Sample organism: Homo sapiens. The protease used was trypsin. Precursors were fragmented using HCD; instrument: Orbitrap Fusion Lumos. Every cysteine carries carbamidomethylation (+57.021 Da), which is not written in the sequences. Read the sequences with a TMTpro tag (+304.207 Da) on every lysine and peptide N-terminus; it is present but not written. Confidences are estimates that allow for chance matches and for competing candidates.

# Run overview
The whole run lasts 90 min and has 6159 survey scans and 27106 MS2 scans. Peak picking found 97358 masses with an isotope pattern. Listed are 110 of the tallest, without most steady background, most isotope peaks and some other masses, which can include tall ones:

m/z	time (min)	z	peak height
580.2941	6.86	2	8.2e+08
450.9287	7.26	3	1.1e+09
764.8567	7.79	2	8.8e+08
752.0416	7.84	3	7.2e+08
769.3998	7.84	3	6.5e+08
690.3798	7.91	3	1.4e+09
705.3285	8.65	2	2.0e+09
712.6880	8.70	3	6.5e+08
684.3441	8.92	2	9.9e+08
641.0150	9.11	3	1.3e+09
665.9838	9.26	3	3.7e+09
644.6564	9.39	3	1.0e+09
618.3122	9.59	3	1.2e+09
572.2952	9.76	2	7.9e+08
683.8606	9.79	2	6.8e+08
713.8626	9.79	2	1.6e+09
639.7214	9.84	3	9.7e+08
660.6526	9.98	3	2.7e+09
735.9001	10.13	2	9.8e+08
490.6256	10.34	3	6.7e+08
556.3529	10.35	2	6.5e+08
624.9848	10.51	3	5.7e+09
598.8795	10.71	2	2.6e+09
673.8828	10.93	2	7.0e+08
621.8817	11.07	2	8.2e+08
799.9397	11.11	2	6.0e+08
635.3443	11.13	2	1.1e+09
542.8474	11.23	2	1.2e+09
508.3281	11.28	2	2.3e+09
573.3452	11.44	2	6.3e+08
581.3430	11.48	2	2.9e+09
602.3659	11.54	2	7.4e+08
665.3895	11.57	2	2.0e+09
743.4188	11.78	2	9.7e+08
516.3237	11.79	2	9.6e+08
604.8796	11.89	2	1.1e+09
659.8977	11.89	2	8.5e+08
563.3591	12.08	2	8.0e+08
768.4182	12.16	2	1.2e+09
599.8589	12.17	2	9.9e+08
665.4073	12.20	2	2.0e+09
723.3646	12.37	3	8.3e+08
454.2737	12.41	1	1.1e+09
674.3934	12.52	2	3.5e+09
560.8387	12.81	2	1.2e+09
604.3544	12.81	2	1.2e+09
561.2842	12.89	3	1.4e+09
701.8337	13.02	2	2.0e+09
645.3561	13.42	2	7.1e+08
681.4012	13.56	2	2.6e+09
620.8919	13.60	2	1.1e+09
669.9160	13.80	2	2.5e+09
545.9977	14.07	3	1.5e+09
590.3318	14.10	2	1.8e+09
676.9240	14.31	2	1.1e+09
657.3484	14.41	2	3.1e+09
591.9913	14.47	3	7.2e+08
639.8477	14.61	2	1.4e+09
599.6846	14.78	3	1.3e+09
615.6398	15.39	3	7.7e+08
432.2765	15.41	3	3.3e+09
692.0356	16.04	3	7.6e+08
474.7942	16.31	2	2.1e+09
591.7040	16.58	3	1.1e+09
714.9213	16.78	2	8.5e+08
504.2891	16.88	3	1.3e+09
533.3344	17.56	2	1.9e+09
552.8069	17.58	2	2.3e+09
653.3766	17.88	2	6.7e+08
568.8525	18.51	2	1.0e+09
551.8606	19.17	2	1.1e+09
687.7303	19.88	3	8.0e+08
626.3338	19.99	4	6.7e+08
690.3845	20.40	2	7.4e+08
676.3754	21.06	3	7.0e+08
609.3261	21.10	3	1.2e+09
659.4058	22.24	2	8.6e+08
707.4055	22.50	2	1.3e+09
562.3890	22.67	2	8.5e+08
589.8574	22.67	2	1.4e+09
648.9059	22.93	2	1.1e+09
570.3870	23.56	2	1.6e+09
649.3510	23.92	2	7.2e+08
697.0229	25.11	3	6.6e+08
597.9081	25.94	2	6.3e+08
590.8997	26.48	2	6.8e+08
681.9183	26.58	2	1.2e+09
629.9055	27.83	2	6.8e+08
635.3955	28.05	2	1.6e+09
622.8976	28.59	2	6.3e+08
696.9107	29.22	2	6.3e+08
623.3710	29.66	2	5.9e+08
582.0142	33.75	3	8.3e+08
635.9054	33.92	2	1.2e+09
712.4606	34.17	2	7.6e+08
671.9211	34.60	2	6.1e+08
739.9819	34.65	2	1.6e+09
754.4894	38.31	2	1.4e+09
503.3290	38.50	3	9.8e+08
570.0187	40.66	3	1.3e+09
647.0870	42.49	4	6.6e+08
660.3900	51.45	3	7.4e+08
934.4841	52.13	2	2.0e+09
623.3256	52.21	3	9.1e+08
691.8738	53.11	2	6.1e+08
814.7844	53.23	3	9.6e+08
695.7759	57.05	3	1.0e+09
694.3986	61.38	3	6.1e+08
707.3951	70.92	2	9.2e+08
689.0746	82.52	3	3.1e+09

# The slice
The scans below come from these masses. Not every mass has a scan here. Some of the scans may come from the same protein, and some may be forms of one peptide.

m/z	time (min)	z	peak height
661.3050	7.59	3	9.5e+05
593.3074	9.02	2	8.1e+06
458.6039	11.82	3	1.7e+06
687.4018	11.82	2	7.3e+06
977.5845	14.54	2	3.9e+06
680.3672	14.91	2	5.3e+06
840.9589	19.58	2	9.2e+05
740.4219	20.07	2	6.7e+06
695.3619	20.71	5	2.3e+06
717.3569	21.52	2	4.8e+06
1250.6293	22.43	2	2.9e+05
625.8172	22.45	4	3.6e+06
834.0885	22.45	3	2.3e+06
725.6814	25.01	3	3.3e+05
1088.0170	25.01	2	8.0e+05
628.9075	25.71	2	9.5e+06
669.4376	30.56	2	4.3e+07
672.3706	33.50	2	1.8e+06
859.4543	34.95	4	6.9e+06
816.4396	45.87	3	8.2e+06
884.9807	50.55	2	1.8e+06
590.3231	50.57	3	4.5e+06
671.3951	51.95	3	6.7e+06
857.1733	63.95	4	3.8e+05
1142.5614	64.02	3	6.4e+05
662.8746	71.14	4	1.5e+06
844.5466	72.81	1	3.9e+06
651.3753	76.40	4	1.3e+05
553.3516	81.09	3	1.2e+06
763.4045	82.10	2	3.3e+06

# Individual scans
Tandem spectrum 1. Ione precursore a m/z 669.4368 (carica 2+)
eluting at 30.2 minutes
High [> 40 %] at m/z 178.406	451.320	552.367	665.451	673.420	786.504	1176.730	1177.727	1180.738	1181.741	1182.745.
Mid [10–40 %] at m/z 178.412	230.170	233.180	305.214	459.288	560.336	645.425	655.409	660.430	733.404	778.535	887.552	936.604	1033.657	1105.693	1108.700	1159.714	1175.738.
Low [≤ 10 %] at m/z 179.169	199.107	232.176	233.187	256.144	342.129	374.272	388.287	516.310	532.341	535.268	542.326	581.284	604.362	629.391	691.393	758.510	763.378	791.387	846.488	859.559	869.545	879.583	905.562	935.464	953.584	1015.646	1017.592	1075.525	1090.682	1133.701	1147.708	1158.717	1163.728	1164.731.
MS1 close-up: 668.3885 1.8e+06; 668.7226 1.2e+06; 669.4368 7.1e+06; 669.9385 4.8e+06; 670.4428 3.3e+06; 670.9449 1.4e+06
Annotated peaks: y1 +K 451.320; y2 +T 552.367; y3 +L 665.451; y4 +I 778.535; y5 +T 879.583; y6 +G 936.604; b2 +PG 459.288; b3 +T 560.336; b4 +I 673.420; b5 +L 786.504; b6 +T 887.552; b3-H2O 542.326; b4-H2O 655.409; b6-H2O 869.545; a1 374.272; a3 532.341; a4 645.425; a5 758.510; a6 859.559; p-H2O++ 660.430; whole tag 305.214
Candidate peptides:
  PGTILTK [0.99]

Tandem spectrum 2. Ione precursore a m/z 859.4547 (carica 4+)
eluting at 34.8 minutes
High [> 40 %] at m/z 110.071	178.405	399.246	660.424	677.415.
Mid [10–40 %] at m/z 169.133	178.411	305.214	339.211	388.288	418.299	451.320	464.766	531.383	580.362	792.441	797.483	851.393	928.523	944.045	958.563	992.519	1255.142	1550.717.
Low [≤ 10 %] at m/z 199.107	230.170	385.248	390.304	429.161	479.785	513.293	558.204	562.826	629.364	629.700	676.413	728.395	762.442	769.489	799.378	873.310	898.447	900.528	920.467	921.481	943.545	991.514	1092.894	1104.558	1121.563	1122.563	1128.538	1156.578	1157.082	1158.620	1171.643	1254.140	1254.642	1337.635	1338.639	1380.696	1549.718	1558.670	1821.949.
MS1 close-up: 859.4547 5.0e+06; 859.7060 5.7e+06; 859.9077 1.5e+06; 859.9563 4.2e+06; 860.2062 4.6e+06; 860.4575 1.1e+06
Annotated peaks: y1 +K 451.320; y2 +E 580.362; y3 +P 677.415; y3++ 339.211; y4 +D 792.441; y5 +E 921.481; y6 +A 992.519; y7 +E 1121.563; y9 +TD 1337.635; y11 +PD 1549.718; y12++ +K 991.514; y17++ 1254.140; b1 +I 418.299; b2 +L 531.383; b3 +E 660.424; b4 +H 797.483; b4++ 399.246; b5 +M 928.523; b5++ 464.766; b6++ +P 513.293; b7++ +V 562.826; b11++ 943.545; b11+++ 629.364; a1 390.304; a4 769.489; a5 900.528; internal-PDTD 429.161; internal-PDTDE 558.204; internal-SNQK 762.442; internal-PVSNQK 958.563; imm H 110.071; whole tag 305.214; b11+++ iso1 629.700; b11++ iso1 944.045; y7 iso1 1122.563; y17++ iso1 1254.642; y17++ iso2 1255.142; y9 iso1 1338.639; y11 iso1 1550.717
Candidate peptides:
  ILEHMPVSNQKPDTDEAEDPEK [0.99]

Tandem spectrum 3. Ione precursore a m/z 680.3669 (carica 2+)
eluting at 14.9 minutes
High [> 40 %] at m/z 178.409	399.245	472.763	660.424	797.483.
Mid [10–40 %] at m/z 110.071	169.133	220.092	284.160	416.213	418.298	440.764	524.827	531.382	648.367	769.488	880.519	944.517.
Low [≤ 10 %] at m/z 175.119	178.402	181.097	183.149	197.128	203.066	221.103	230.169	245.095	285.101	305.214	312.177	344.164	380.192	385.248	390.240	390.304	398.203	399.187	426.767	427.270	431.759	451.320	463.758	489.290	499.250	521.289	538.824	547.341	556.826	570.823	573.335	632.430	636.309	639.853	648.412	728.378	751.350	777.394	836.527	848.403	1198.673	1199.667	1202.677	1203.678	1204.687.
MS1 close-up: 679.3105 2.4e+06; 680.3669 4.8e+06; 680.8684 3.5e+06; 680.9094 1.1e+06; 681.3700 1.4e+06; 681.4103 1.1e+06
Against scan 2, this peptide measures about 2075.07 Da lighter. The peaks in common include scan 2's b1, b2, b3, b4 and b4++.
Annotated peaks: y2 +SN 220.092; y4 +PV 416.213; b1 +I 418.298; b2 +L 531.382; b3 +E 660.424; b4 +H 797.483; b4++ 399.245; b5 +M[+15.9949] 944.517; b5++ 472.763; b6++ +P 521.289; b7++ +V 570.823; y2-NH3 203.066; y4-H2O 398.203; y4-NH3 399.187; y5-CH4SO 499.250; y6-CH4SO 636.309; b4-H2O++ 390.240; b5-CH4SO 880.519; b5-H2O++ 463.758; a1 390.304; a3 632.430; a4 769.488; p-CH4SO++ 648.367; internal-PV-CO 169.133; internal-PV 197.128; internal-M[+15.9949]P 245.095; internal-PVS 284.160; internal-HM[+15.9949] 285.101; internal-M[+15.9949]PV 344.164; internal-LEH 380.192; imm H 110.071; whole tag 305.214
Candidate peptides:
  ILEHM[+15.9949]PVSN [0.99]

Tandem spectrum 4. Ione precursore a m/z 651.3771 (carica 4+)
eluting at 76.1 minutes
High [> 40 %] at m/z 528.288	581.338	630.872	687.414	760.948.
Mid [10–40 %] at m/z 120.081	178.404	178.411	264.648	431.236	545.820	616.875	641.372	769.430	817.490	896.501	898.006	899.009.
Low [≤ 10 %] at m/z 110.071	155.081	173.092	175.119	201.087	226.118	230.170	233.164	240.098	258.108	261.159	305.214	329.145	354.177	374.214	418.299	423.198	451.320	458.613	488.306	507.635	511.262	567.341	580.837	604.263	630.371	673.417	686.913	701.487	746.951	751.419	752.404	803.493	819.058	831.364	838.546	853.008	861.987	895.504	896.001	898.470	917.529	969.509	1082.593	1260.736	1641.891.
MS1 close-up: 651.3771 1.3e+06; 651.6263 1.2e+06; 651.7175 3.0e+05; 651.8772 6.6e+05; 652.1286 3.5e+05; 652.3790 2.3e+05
Annotated peaks: y1 +R 175.119; y3 +AQ 374.214; y4 +G 431.236; y5 +P 528.288; y5++ 264.648; y6 +L 641.372; y7 +Q 769.430; y8 +E 898.470; y9 +A 969.509; y10 +L 1082.593; b1 +L 418.299; b4 +LGI 701.487; b5 +H 838.546; b6++ +H 488.306; b7++ +D 545.820; b8++ +A 581.338; b9 +V 1260.736; b9++ 630.872; b10++ +I 687.414; b10+++ 458.613; b11++ +F 760.948; b11+++ 507.635; b12++ +L 817.490; b13++ +A 853.008; b14++ +E 917.529; y5-NH3 511.262; y7-NH3 752.404; internal-PG 155.081; internal-AE-CO 173.092; internal-AE 201.087; internal-PGA 226.118; internal-IF-CO 233.164; internal-EQ-H2O 240.098; internal-EQ 258.108; internal-IF 261.159; internal-AEQ 329.145; internal-PGAQ 354.177; internal-HDAV 423.198; imm H 110.071; imm F 120.081; whole tag 305.214
Candidate peptides:
  LLGIHHDAVIFLAEQLPGAQR [0.99]

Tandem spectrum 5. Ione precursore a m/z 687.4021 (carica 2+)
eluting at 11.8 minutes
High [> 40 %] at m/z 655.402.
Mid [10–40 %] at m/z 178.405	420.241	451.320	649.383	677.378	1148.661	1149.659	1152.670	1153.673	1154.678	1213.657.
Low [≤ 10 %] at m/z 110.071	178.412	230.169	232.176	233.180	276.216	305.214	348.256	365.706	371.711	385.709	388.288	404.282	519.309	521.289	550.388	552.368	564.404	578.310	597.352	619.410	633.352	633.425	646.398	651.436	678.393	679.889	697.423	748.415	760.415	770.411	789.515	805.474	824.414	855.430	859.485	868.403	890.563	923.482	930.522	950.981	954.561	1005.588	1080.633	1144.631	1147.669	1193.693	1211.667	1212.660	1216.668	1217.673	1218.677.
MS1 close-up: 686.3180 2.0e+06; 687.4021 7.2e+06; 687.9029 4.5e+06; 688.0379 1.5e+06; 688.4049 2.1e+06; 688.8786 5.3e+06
Annotated peaks: y1 +K 451.320; y2 +V 550.388; y3 +M[+15.9949] 697.423; y6 +TGV 954.561; b1 +D 420.241; b2 +T 521.289; b3 +G 578.310; b4 +V 677.378; b5 +M[+15.9949] 824.414; b6 +V 923.482; y3-CH4SO 633.425; y5-CH4SO 789.515; y6-CH4SO 890.563; b5-CH4SO 760.415; b6-CH4SO 859.485; a4 649.383; p-CH4SO++ 655.402; p-H2O++ 678.393; whole tag 305.214
Candidate peptides:
  DTGVM[+15.9949]VK [0.99]

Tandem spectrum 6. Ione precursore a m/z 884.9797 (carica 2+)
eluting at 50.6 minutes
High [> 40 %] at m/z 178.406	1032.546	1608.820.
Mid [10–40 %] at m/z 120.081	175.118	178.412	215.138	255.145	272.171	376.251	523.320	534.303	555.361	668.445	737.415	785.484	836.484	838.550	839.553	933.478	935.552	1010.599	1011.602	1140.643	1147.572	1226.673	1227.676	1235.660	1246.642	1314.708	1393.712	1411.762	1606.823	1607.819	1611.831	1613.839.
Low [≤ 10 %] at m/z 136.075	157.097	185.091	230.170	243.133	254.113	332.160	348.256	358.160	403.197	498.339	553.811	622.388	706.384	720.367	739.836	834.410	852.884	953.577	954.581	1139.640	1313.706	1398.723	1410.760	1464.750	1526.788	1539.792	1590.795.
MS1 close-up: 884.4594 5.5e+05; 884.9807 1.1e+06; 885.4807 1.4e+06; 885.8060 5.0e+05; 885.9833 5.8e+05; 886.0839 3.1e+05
Annotated peaks: y1 +R 175.118; y2 +P 272.171; y4 +YV 534.303; y6 +GE 720.367; y7 +N 834.410; y8 +V 933.478; y9 +V 1032.546; y10 +D 1147.572; y11 +V 1246.642; y12 +F 1393.712; b1 +A 376.251; b2 +F 523.320; b3 +V 622.388; b4 +D 737.415; b5 +V 836.484; b6 +V 935.552; b9 +NGE 1235.660; b10 +Y 1398.723; y2-NH3 255.145; a1 348.256; imm F 120.081; imm Y 136.075
Candidate peptides:
  AFVDVVNGEYVPR [0.99]

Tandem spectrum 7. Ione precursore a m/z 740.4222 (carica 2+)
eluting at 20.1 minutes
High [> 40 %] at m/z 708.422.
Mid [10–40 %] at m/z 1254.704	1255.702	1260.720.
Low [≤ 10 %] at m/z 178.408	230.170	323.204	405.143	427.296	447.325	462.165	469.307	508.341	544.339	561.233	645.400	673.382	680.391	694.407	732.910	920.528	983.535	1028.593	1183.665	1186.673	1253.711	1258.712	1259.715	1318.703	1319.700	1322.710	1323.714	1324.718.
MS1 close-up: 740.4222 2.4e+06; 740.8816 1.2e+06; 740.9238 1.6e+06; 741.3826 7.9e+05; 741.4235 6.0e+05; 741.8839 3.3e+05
Annotated peaks: y6 1028.593; p-CH4SO++ 708.422
Candidate peptides:
  M[+15.9949]YTLEAK [0.60]

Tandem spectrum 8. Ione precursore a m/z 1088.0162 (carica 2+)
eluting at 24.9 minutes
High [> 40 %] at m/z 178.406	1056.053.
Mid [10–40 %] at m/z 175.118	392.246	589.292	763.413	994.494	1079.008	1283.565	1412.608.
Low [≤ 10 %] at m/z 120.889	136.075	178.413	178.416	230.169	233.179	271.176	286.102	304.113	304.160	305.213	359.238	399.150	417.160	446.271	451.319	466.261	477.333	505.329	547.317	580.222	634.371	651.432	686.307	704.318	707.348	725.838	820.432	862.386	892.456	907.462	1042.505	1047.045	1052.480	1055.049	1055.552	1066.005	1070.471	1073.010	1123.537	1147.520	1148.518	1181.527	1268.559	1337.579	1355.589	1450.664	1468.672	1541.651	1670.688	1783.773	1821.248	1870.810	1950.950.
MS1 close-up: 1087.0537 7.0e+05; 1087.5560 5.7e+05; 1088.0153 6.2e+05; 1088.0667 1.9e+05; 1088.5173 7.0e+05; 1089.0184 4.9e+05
Annotated peaks: y1 +R 175.118; y3 +AL 359.238; y4 +S 446.271; y5 +T 547.317; y6 +C 707.348; y7 +L 820.432; y8 +S 907.462; y9 +S 994.494; y10 +E 1123.537; y11 +C 1283.565; y12 +E 1412.608; y13 +E 1541.651; y14 +E 1670.688; y15 +L 1783.773; b1 +S 392.246; b2 +L 505.329; b3 +E 634.371; b4 +E 763.413; b5 +E 892.456; b6 +C 1052.480; b7 +E 1181.527; b8 +S 1268.559; b9 +S 1355.589; b10 +L 1468.672; y2-NH3 271.176; b9-H2O 1337.579; b10-H2O 1450.664; a2 477.333; p-H2O++ 1079.008; internal-ESS-H2O 286.102; internal-ESS 304.113; whole tag 305.213
Candidate peptides:
  SLEEECESSLCTSALR [0.99]

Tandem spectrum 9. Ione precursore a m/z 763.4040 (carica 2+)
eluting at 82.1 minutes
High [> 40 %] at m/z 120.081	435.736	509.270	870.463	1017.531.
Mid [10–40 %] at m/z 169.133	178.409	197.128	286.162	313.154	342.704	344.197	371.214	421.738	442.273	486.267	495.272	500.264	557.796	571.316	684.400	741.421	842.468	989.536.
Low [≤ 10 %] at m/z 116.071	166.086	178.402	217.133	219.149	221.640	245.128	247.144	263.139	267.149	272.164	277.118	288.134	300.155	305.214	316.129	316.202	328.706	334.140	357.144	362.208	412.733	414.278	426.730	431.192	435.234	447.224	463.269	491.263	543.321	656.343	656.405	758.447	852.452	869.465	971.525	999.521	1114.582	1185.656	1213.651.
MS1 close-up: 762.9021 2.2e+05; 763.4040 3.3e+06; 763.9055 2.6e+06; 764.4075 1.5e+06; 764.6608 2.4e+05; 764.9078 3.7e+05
Annotated peaks: y1 +F 166.086; y2 +F 313.154; y4 +PV 509.270; y5 +F 656.343; b1 +H 442.273; b2 +E 571.316; b3 +I 684.400; b4 +G 741.421; b5 +E 870.463; b5++ 435.736; b6 +F 1017.531; b7 +P 1114.582; b7++ 557.796; b8 +V 1213.651; y4-H2O 491.263; b5-H2O 852.452; b5-H2O++ 426.730; b6-H2O 999.521; b6-H2O++ 500.264; a1 414.278; a2 543.321; a3 656.405; a5 842.468; a6 989.536; a8 1185.656; internal-PV-CO 169.133; internal-PV 197.128; internal-FP-CO 217.133; internal-VF-CO 219.149; internal-FP 245.128; internal-VF 247.144; internal-EF 277.118; internal-EIG 300.155; internal-GEF-H2O 316.129; internal-GEF 334.140; internal-FPV 344.197; internal-GEFP 431.192; internal-IGEF 447.224; imm F 120.081; whole tag 305.214
Candidate peptides:
  HEIGEFPVFF [0.99]

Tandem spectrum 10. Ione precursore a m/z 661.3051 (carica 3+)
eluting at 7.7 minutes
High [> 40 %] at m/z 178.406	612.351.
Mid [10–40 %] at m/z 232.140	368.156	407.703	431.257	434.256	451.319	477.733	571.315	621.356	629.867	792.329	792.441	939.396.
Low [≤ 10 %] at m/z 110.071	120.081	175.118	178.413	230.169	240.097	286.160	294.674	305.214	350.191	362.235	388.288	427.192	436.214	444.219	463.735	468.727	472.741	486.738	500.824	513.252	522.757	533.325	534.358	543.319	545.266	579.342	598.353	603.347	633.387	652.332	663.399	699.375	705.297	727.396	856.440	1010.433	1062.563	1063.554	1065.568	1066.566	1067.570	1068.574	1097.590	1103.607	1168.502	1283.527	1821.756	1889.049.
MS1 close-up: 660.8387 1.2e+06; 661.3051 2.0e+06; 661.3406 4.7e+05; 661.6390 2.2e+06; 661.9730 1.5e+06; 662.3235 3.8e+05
Annotated peaks: y1 +R 175.118; y2 +G 232.140; y4 +PD 444.219; y5 +T 545.266; y6 +C 705.297; y7 +S 792.329; y8 +F 939.396; y9 +A 1010.433; y11 +GT 1168.502; y12 +D 1283.527; b1 +E 434.256; b2 +H 571.315; b2++ 286.160; b3 +Q 699.375; b3++ 350.191; b4++ +D 407.703; b5++ +G 436.214; b6++ +T 486.738; y4-NH3 427.192; b6-H2O++ 477.733; b7-H2O++ 513.252; a2 543.319; imm H 110.071; imm F 120.081; whole tag 305.214
Candidate peptides:
  EHQDGTAFSCTPDGR [0.99]

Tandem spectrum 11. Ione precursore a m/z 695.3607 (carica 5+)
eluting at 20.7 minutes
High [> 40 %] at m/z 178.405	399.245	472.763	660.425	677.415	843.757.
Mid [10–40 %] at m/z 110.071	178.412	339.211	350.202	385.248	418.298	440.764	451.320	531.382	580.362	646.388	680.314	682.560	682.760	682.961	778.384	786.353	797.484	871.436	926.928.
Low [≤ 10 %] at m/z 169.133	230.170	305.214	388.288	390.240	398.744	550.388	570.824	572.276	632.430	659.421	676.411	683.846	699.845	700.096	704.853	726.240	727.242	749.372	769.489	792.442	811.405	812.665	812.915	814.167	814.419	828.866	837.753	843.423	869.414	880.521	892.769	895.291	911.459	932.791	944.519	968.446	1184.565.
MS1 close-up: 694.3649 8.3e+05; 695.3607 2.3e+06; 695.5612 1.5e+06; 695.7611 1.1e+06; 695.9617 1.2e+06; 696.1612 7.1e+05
Relative to scan 2, the neutral mass is about 37.98 Da heavier. Shared peaks include that scan's b3, b4, b4++, y1, y2, y3, y3++ and y4.
Annotated peaks: y1 +K 451.320; y2 +E 580.362; y3 +P 677.415; y3++ 339.211; y4 +D 792.442; y7++ +EAE[+21.9819] 572.276; y9++ +TD 680.314; y11++ +PD 786.353; y14+++ +NQK 749.372; y15+++ +S 778.384; y16+++ +V 811.405; y17+++ +P 843.757; y18+++ +M[+15.9949] 892.769; b1 +I 418.298; b2 +L 531.382; b3 +E 660.425; b4 +H 797.484; b4++ 399.245; b5 +M[+15.9949] 944.519; b5++ 472.763; b7++ +PV 570.824; b19+++ 932.791; b4-H2O++ 390.240; b5-CH4SO 880.521; a3 632.430; a4 769.489; p-CH4SO^5 682.560; imm H 110.071; whole tag 305.214; p-CH4SO^5 iso1 682.760; p-CH4SO^5 iso2 682.961
Candidate peptides:
  ILEHM[+15.9949]PVSNQKPDTDEAEDPEK plus a sodium ion in place of a proton (+21.982 Da), site not determined [0.90]

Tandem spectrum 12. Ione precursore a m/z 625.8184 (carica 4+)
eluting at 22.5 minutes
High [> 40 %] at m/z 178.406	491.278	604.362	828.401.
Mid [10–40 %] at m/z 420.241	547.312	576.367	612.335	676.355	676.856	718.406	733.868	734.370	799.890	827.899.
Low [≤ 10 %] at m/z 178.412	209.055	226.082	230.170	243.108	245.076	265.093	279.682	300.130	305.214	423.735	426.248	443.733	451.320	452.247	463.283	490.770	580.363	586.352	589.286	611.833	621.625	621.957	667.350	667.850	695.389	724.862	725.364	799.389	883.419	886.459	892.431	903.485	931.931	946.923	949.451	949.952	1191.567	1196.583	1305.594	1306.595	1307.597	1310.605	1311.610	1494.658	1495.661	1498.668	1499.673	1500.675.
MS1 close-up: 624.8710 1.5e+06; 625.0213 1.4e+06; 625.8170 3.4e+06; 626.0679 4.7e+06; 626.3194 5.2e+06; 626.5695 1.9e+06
Annotated peaks: y1 +K 451.320; y2 +E 580.363; y3 +D 695.389; y4++ +R 426.248; y5++ +E 490.770; y6++ +L 547.312; y7++ +E 611.833; y8++ +E 676.355; y9++ +D 733.868; y10++ +M 799.389; y11++ +G 827.899; b1 +D 420.241; b2 +A 491.278; b3 +I 604.362; b4 +N 718.406; b6 +QG 903.485; y8-H2O++ 667.350; y9-H2O++ 724.862; y12-NH3++ 883.419; b3-H2O 586.352; b6-NH3 886.459; a2 463.283; a3 576.367; internal-NQ 243.108; internal-DE 245.076; internal-NQG 300.130; whole tag 305.214; y7++ iso1 612.335; y8-H2O++ iso1 667.850; y8++ iso1 676.856; y9-H2O++ iso1 725.364; y9++ iso1 734.370
Candidate peptides:
  DAINQGMDEELERDEK [0.99]

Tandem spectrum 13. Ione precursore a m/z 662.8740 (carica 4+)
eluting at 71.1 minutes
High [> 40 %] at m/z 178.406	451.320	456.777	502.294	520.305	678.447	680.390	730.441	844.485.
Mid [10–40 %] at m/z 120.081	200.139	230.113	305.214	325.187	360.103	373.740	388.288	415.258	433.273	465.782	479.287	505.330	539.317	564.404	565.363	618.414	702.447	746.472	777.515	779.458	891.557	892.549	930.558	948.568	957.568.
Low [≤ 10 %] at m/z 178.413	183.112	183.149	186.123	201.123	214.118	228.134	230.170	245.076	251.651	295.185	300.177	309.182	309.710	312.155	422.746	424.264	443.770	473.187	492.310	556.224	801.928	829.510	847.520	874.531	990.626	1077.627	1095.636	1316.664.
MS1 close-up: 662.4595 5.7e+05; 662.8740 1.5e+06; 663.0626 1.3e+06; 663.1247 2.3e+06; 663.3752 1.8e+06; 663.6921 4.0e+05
Annotated peaks: y1 +K 451.320; y2 +L 564.404; y3 +N 678.447; y4 +V 777.515; y5 +N 891.557; y6 +V 990.626; b1 +Q 433.273; b2 +S 520.305; b4 +PI 730.441; b5 +N 844.485; b6 +I 957.568; b9 +DED 1316.664; y5-NH3 874.531; b2-H2O 502.294; a2 492.310; a4 702.447; internal-VN-CO 186.123; internal-IN-CO 200.139; internal-VN 214.118; internal-IN 228.134; internal-TQ 230.113; internal-DE 245.076; internal-PIN 325.187; internal-DED 360.103; internal-IDED 473.187; whole tag 305.214
Candidate peptides:
  QSPINIDEDLTQVNVNLK [0.99]

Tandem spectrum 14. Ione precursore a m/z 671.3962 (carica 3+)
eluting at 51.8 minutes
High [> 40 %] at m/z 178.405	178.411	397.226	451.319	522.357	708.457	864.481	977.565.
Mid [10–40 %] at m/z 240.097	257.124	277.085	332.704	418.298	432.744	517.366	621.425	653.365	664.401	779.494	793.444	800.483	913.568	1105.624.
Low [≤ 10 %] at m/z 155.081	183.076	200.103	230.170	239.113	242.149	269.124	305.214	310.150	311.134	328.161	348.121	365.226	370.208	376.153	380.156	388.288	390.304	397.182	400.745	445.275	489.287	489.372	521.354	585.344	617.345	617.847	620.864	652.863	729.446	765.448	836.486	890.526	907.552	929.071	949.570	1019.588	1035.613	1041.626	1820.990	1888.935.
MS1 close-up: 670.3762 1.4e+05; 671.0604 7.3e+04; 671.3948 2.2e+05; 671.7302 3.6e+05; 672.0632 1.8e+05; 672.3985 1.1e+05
Annotated peaks: y1 +K 451.319; y2 +A 522.357; y3 +V 621.425; y4 +S 708.457; y5 +A 779.494; y6 +Q 907.552; y7 +Q 1035.613; b1 +I 418.298; b2 +V 517.366; b3 +M[+15.9949] 664.401; b4 +E 793.444; b5 +A 864.481; b6 +I 977.565; b7 +Q 1105.624; y6-NH3 890.526; y6-H2O++ 445.275; b4-CH4SO 729.446; b5-CH4SO 800.483; b6-CH4SO 913.568; b7-CH4SO 1041.626; a1 390.304; a2 489.372; a4 765.448; a5 836.486; a6 949.570; internal-QA 200.103; internal-IQ 242.149; internal-QQ 257.124; internal-M[+15.9949]E 277.085; internal-QQA 328.161; internal-M[+15.9949]EA 348.121; internal-IQQ 370.208; internal-VM[+15.9949]E 376.153; whole tag 305.214
Candidate peptides:
  IVM[+15.9949]EAIQQASVAK [0.99]

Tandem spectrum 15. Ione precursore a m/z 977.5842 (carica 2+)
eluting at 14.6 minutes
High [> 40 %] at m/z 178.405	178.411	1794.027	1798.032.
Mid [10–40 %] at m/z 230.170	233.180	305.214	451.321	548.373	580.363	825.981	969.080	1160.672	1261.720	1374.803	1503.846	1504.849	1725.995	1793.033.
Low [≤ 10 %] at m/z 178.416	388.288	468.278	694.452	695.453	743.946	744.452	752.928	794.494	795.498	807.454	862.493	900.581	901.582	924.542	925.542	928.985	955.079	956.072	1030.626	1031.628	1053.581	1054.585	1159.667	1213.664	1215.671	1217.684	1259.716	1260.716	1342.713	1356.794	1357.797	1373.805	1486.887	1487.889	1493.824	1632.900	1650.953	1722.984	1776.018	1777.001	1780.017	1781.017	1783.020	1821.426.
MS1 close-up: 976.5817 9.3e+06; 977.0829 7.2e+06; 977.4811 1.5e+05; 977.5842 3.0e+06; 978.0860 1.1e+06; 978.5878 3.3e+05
Annotated peaks: y1 +K 451.321; y2 +E 580.363; y4 +TI 794.494; y6 +ME 1054.585; b2 +KY 900.581; b3 +M 1031.628; b4 +E 1160.672; b5 +T 1261.720; b6 +I 1374.803; b7 +E 1503.846; b6-H2O 1356.794; p-NH3++ 969.080; whole tag 305.214; b6-H2O iso1 1357.797; b7 iso1 1504.849
Candidate peptides:
  KYMETIEK [0.50]
  YKMETIEK [0.45]
The order of two neighbouring residues is in doubt.

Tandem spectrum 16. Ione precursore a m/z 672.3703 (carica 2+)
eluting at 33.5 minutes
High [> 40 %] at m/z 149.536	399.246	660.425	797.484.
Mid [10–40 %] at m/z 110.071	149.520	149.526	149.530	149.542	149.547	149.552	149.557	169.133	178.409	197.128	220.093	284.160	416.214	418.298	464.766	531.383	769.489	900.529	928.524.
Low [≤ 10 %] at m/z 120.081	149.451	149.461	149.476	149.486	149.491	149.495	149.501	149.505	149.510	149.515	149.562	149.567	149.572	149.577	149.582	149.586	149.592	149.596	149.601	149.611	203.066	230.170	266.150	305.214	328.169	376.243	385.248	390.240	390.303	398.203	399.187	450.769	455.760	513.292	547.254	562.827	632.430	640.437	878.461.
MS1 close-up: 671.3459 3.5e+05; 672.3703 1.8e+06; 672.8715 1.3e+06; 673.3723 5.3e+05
Against scan 3, the neutral mass is about 15.99 Da lighter. Recurring here: scan 3's b1, b2, b3, b4, b4++, y2 and y4. Shifted by that mass, divided by the ion's charge: that scan's b5 to 928.524, b5++ to 464.766, b6++ to 513.292, b7++ to 562.827.
Annotated peaks: y2 +SN 220.093; y4 +PV 416.214; y5 +M 547.254; b1 +I 418.298; b2 +L 531.383; b3 +E 660.425; b4 +H 797.484; b4++ 399.246; b5 +M 928.524; b5++ 464.766; b6++ +P 513.292; b7++ +V 562.827; y2-NH3 203.066; y4-H2O 398.203; y4-NH3 399.187; b4-H2O++ 390.240; b5-H2O++ 455.760; a1 390.303; a3 632.430; a4 769.489; a5 900.529; internal-PV-CO 169.133; internal-PV 197.128; internal-PVS-H2O 266.150; internal-PVS 284.160; internal-MPV 328.169; imm H 110.071; whole tag 305.214
Candidate peptides:
  ILEHMPVSN [0.99]

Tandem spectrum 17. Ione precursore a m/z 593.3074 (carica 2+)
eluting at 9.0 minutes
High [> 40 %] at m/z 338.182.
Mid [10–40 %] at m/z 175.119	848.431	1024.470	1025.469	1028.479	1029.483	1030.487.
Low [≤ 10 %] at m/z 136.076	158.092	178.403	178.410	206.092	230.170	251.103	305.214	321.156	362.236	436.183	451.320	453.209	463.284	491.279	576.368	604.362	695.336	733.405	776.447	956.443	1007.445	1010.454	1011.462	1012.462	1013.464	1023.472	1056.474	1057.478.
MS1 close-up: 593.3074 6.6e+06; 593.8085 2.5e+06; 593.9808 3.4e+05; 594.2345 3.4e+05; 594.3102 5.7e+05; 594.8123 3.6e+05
Annotated peaks: y1 +R 175.119; y2 +Y 338.182; y3 +D 453.209; y5 +IE 695.336; b1 +G 362.236; b2 +E 491.279; b3 +I 604.362; b4 +E 733.405; b5 +D 848.431; y1-NH3 158.092; y2-NH3 321.156; y3-NH3 436.183; a2 463.284; a3 576.368; imm Y 136.076; whole tag 305.214
Candidate peptides:
  GEIEDYR [0.99]

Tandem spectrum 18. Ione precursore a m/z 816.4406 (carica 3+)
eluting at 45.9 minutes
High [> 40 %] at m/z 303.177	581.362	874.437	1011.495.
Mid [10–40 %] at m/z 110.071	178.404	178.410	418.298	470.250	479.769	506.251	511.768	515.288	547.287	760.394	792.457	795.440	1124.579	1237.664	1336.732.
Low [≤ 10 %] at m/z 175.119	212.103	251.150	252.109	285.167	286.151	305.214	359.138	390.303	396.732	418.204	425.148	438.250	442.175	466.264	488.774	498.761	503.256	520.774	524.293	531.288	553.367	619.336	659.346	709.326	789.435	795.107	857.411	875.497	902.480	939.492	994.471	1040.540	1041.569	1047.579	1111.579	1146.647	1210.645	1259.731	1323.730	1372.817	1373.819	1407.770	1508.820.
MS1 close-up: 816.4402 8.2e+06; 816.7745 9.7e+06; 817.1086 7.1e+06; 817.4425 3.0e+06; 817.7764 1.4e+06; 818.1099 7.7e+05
Annotated peaks: y1 +R 175.119; y2 +Q 303.177; y3 +D 418.204; y4 +L 531.288; y5 +Q 659.346; y6 +T 760.394; y7 +N 874.437; y8 +H 1011.495; y8++ 506.251; y9 +L 1124.579; y10 +L 1237.664; y10++ 619.336; y11 +V 1336.732; y12 +A 1407.770; y13 +T 1508.820; b1 +L 418.298; b2 +Y 581.362; b4 +PN 792.457; b5 +M[+15.9949] 939.492; b6 +T 1040.540; b7 +A 1111.579; b8 +V 1210.645; b9 +L 1323.730; y2-H2O 285.167; y2-NH3 286.151; y7-NH3 857.411; y8-NH3 994.471; b5-CH4SO 875.497; b7-CH4SO 1047.579; b8-CH4SO 1146.647; b9-CH4SO 1259.731; b10-CH4SO 1372.817; a1 390.303; a2 553.367; p-CH4SO+++ 795.107; internal-PN 212.103; internal-LH 251.150; internal-HN 252.109; internal-PNM[+15.9949] 359.138; imm H 110.071; whole tag 305.214; b10-CH4SO iso1 1373.819
Candidate peptides:
  LYPNM[+15.9949]TAVLLHNTQLDQR [0.99]

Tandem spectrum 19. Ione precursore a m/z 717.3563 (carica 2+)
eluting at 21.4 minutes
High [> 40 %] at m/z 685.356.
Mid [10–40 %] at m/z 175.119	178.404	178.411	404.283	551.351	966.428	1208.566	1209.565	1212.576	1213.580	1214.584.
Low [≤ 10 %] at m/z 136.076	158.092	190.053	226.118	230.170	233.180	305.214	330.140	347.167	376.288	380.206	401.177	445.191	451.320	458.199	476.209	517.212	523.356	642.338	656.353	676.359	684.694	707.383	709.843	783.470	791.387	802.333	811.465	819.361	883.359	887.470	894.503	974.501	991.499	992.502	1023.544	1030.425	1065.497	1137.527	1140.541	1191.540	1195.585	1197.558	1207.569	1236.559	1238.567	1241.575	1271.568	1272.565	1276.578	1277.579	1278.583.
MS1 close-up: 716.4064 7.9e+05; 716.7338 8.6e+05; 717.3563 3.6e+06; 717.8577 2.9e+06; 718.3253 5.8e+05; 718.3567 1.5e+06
Annotated peaks: y1 +R 175.119; y3 +GD 347.167; y4 +E 476.209; y7 +PYM[+15.9949] 883.359; y8 +F 1030.425; b1 +V 404.283; b2 +F 551.351; b4 +PY 811.465; y1-NH3 158.092; y3-NH3 330.140; y4-H2O 458.199; y7-CH4SO 819.361; y8-CH4SO 966.428; b5-CH4SO 894.503; b6-CH4SO 1023.544; b8-CH4SO 1195.585; b8-H2O 1241.575; a1 376.288; a2 523.356; a4 783.470; p-CH4SO++ 685.356; imm Y 136.076; whole tag 305.214
Candidate peptides:
  VFPYM[+15.9949]EGDR [0.99]

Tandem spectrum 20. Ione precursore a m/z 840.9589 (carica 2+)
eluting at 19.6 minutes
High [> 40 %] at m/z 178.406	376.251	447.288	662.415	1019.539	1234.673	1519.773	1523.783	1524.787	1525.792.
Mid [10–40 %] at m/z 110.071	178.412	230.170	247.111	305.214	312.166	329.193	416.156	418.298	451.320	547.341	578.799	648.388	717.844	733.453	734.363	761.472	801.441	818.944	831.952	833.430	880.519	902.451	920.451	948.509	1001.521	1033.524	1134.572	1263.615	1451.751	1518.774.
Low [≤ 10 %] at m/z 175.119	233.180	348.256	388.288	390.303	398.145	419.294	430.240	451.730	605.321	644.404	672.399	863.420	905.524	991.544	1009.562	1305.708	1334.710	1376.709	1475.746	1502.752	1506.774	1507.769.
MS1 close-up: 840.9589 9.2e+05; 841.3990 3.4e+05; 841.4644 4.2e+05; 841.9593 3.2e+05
Annotated peaks: y1 +R 175.119; y3 +PG 329.193; y4 +T 430.240; y9 863.420; y11 +LG 1033.524; y12 +T 1134.572; y13 +E 1263.615; b1 +L 418.298; b2 +E 547.341; b3 +T 648.388; b4 +L 761.472; b6 +GS 905.524; y3-NH3 312.166; b11-H2O 1334.710; a1 390.303; p-H2O++ 831.952; whole tag 305.214
Candidate peptides:
  LETLGSASTSTPGR [0.99]

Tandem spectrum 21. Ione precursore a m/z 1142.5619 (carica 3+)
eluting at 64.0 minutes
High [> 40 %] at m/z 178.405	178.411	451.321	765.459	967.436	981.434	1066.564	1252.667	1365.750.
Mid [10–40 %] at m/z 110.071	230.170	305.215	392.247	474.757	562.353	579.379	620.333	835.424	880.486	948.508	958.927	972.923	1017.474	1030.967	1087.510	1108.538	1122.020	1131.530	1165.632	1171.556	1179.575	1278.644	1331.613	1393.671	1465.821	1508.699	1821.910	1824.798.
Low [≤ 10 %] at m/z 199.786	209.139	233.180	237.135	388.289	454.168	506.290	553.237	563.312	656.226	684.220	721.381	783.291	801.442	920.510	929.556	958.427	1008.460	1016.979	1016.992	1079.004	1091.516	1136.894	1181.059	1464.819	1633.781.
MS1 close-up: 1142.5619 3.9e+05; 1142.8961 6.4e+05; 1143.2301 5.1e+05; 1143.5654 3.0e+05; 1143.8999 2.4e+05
Annotated peaks: y1 +K 451.321; y2 +Q 579.379; y3 +W 765.459; y4 +D 880.486; y5 +W 1066.564; y6 +V 1165.632; y7 +S 1252.667; y8 +L 1365.750; y9 +V 1464.819; y10++ +H 801.442; b1 +S 392.247; b2 +N 506.290; b3 +G 563.312; b4 +G 620.333; b5 +T 721.381; b6 +N 835.424; b7 +L 948.508; b8 +C 1108.538; b9 +A 1179.575; b10 +V 1278.644; b11 +D 1393.671; b12 +D 1508.699; b15 +SND 1824.798; b16++ +H 981.434; b17++ +V 1030.967; b18++ +L 1087.510; y2-NH3 562.353; b8-NH3 1091.516; b16-NH3++ 972.923; b18-NH3++ 1079.004; b19-H2O++ 1122.020; b20-H2O++ 1171.556; a7 920.510; p-NH3+++ 1136.894; internal-HV-CO 209.139; internal-HV 237.135; internal-SNDH 454.168; imm H 110.071; whole tag 305.215; y9 iso1 1465.821
Candidate peptides:
  SNGGTNLCAVDDSNDHVLSVWDWQK [0.99]

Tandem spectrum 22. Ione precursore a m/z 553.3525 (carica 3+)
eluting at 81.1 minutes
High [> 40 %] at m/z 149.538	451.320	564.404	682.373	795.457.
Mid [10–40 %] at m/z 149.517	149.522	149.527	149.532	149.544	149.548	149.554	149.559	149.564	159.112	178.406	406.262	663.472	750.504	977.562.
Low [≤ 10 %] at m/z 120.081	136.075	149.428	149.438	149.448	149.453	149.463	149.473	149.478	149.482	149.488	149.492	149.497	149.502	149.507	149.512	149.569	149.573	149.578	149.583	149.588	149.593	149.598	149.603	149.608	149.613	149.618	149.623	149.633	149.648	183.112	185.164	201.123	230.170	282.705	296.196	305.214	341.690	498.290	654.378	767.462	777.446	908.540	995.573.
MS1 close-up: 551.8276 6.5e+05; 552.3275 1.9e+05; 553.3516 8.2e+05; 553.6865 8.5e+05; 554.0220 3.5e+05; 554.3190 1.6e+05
Annotated peaks: y1 +K 451.320; y2 +I 564.404; y2++ 282.705; y3 +V 663.472; y4 +S 750.504; b1 +T 406.262; b3 +FE 682.373; b4 +L 795.457; b5 +I 908.540; b6 +S 995.573; b4-H2O 777.446; b6-H2O 977.562; a3 654.378; a4 767.462; internal-IS-H2O 183.112; internal-IS 201.123; imm F 120.081; whole tag 305.214
Candidate peptides:
  TFELISVIK [0.99]

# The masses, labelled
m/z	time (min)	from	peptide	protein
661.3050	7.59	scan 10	EHQDGTAFSCTPDGR	NSD2
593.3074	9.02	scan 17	GEIEDYR	PNPT1
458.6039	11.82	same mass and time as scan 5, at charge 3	DTGVM[+15.9949]VK	PNPT1
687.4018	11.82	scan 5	DTGVM[+15.9949]VK	PNPT1
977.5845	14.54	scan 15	KYMETIEK (uncertain)	PPP1R21, if the peptide is right
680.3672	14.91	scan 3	ILEHM[+15.9949]PVSN	DDX23
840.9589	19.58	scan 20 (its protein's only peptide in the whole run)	LETLGSASTSTPGR	CDCA5 (rests on one peptide)
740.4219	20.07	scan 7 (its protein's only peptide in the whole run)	M[+15.9949]YTLEAK (uncertain)	HBP1, if the peptide is right (rests on one peptide)
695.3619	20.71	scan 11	ILEHM[+15.9949]PVSNQKPDTDEAEDPEK + a sodium ion in place of a proton (+21.982 Da) (site open)	DDX23
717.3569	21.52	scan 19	VFPYM[+15.9949]EGDR	NSD2
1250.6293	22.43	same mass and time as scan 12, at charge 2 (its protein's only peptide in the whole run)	DAINQGMDEELERDEK	PDHB (rests on one peptide)
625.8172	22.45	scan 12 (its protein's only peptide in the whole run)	DAINQGMDEELERDEK	PDHB (rests on one peptide)
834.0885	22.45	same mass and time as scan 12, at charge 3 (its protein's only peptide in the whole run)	DAINQGMDEELERDEK	PDHB (rests on one peptide)
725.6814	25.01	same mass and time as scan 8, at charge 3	SLEEECESSLCTSALR	PPP1R21
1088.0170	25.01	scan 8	SLEEECESSLCTSALR	PPP1R21
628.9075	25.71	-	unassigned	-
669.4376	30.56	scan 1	PGTILTK	DDX23
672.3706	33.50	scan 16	ILEHMPVSN	DDX23
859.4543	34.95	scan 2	ILEHMPVSNQKPDTDEAEDPEK	DDX23
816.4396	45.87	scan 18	LYPNM[+15.9949]TAVLLHNTQLDQR	PNPT1
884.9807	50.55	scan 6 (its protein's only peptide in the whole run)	AFVDVVNGEYVPR	URI1 (rests on one peptide)
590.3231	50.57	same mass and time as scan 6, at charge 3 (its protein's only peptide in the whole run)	AFVDVVNGEYVPR	URI1 (rests on one peptide)
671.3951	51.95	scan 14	IVM[+15.9949]EAIQQASVAK	PNPT1
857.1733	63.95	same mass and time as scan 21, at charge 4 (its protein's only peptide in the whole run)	SNGGTNLCAVDDSNDHVLSVWDWQK	EML1 (rests on one peptide)
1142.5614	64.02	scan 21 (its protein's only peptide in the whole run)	SNGGTNLCAVDDSNDHVLSVWDWQK	EML1 (rests on one peptide)
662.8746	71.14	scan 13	QSPINIDEDLTQVNVNLK	PTPRZ1
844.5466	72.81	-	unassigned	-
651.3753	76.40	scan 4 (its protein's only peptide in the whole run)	LLGIHHDAVIFLAEQLPGAQR	KMT2B (rests on one peptide)
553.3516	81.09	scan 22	TFELISVIK	PTPRZ1
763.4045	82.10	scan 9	HEIGEFPVFF	NSD2

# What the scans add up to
- Scans 1, 2, 3, 11 and 16: 3 peptides of Probable ATP-dependent RNA helicase DDX23 (DDX23, Q9BUQ8). These scans cover residues 566-587 and 805-811 of its 820 residues.
- Scans 5, 14, 17 and 18: 4 peptides of Polyribonucleotide nucleotidyltransferase 1, mitochondrial (PNPT1, Q8TCS8). These scans cover residues 522-528, 570-582 and 691-715 of its 783 residues.
- Scans 9, 10 and 19: 3 peptides of Histone-lysine N-methyltransferase NSD2 (NSD2, O96028). These scans cover residues 913-922, 936-944 and 1306-1320 of its 1365 residues.
- Scans 13 and 22: 2 peptides of Receptor-type tyrosine-protein phosphatase zeta (PTPRZ1, P23471). These scans cover residues 61-78 and 2201-2209 of its 2315 residues.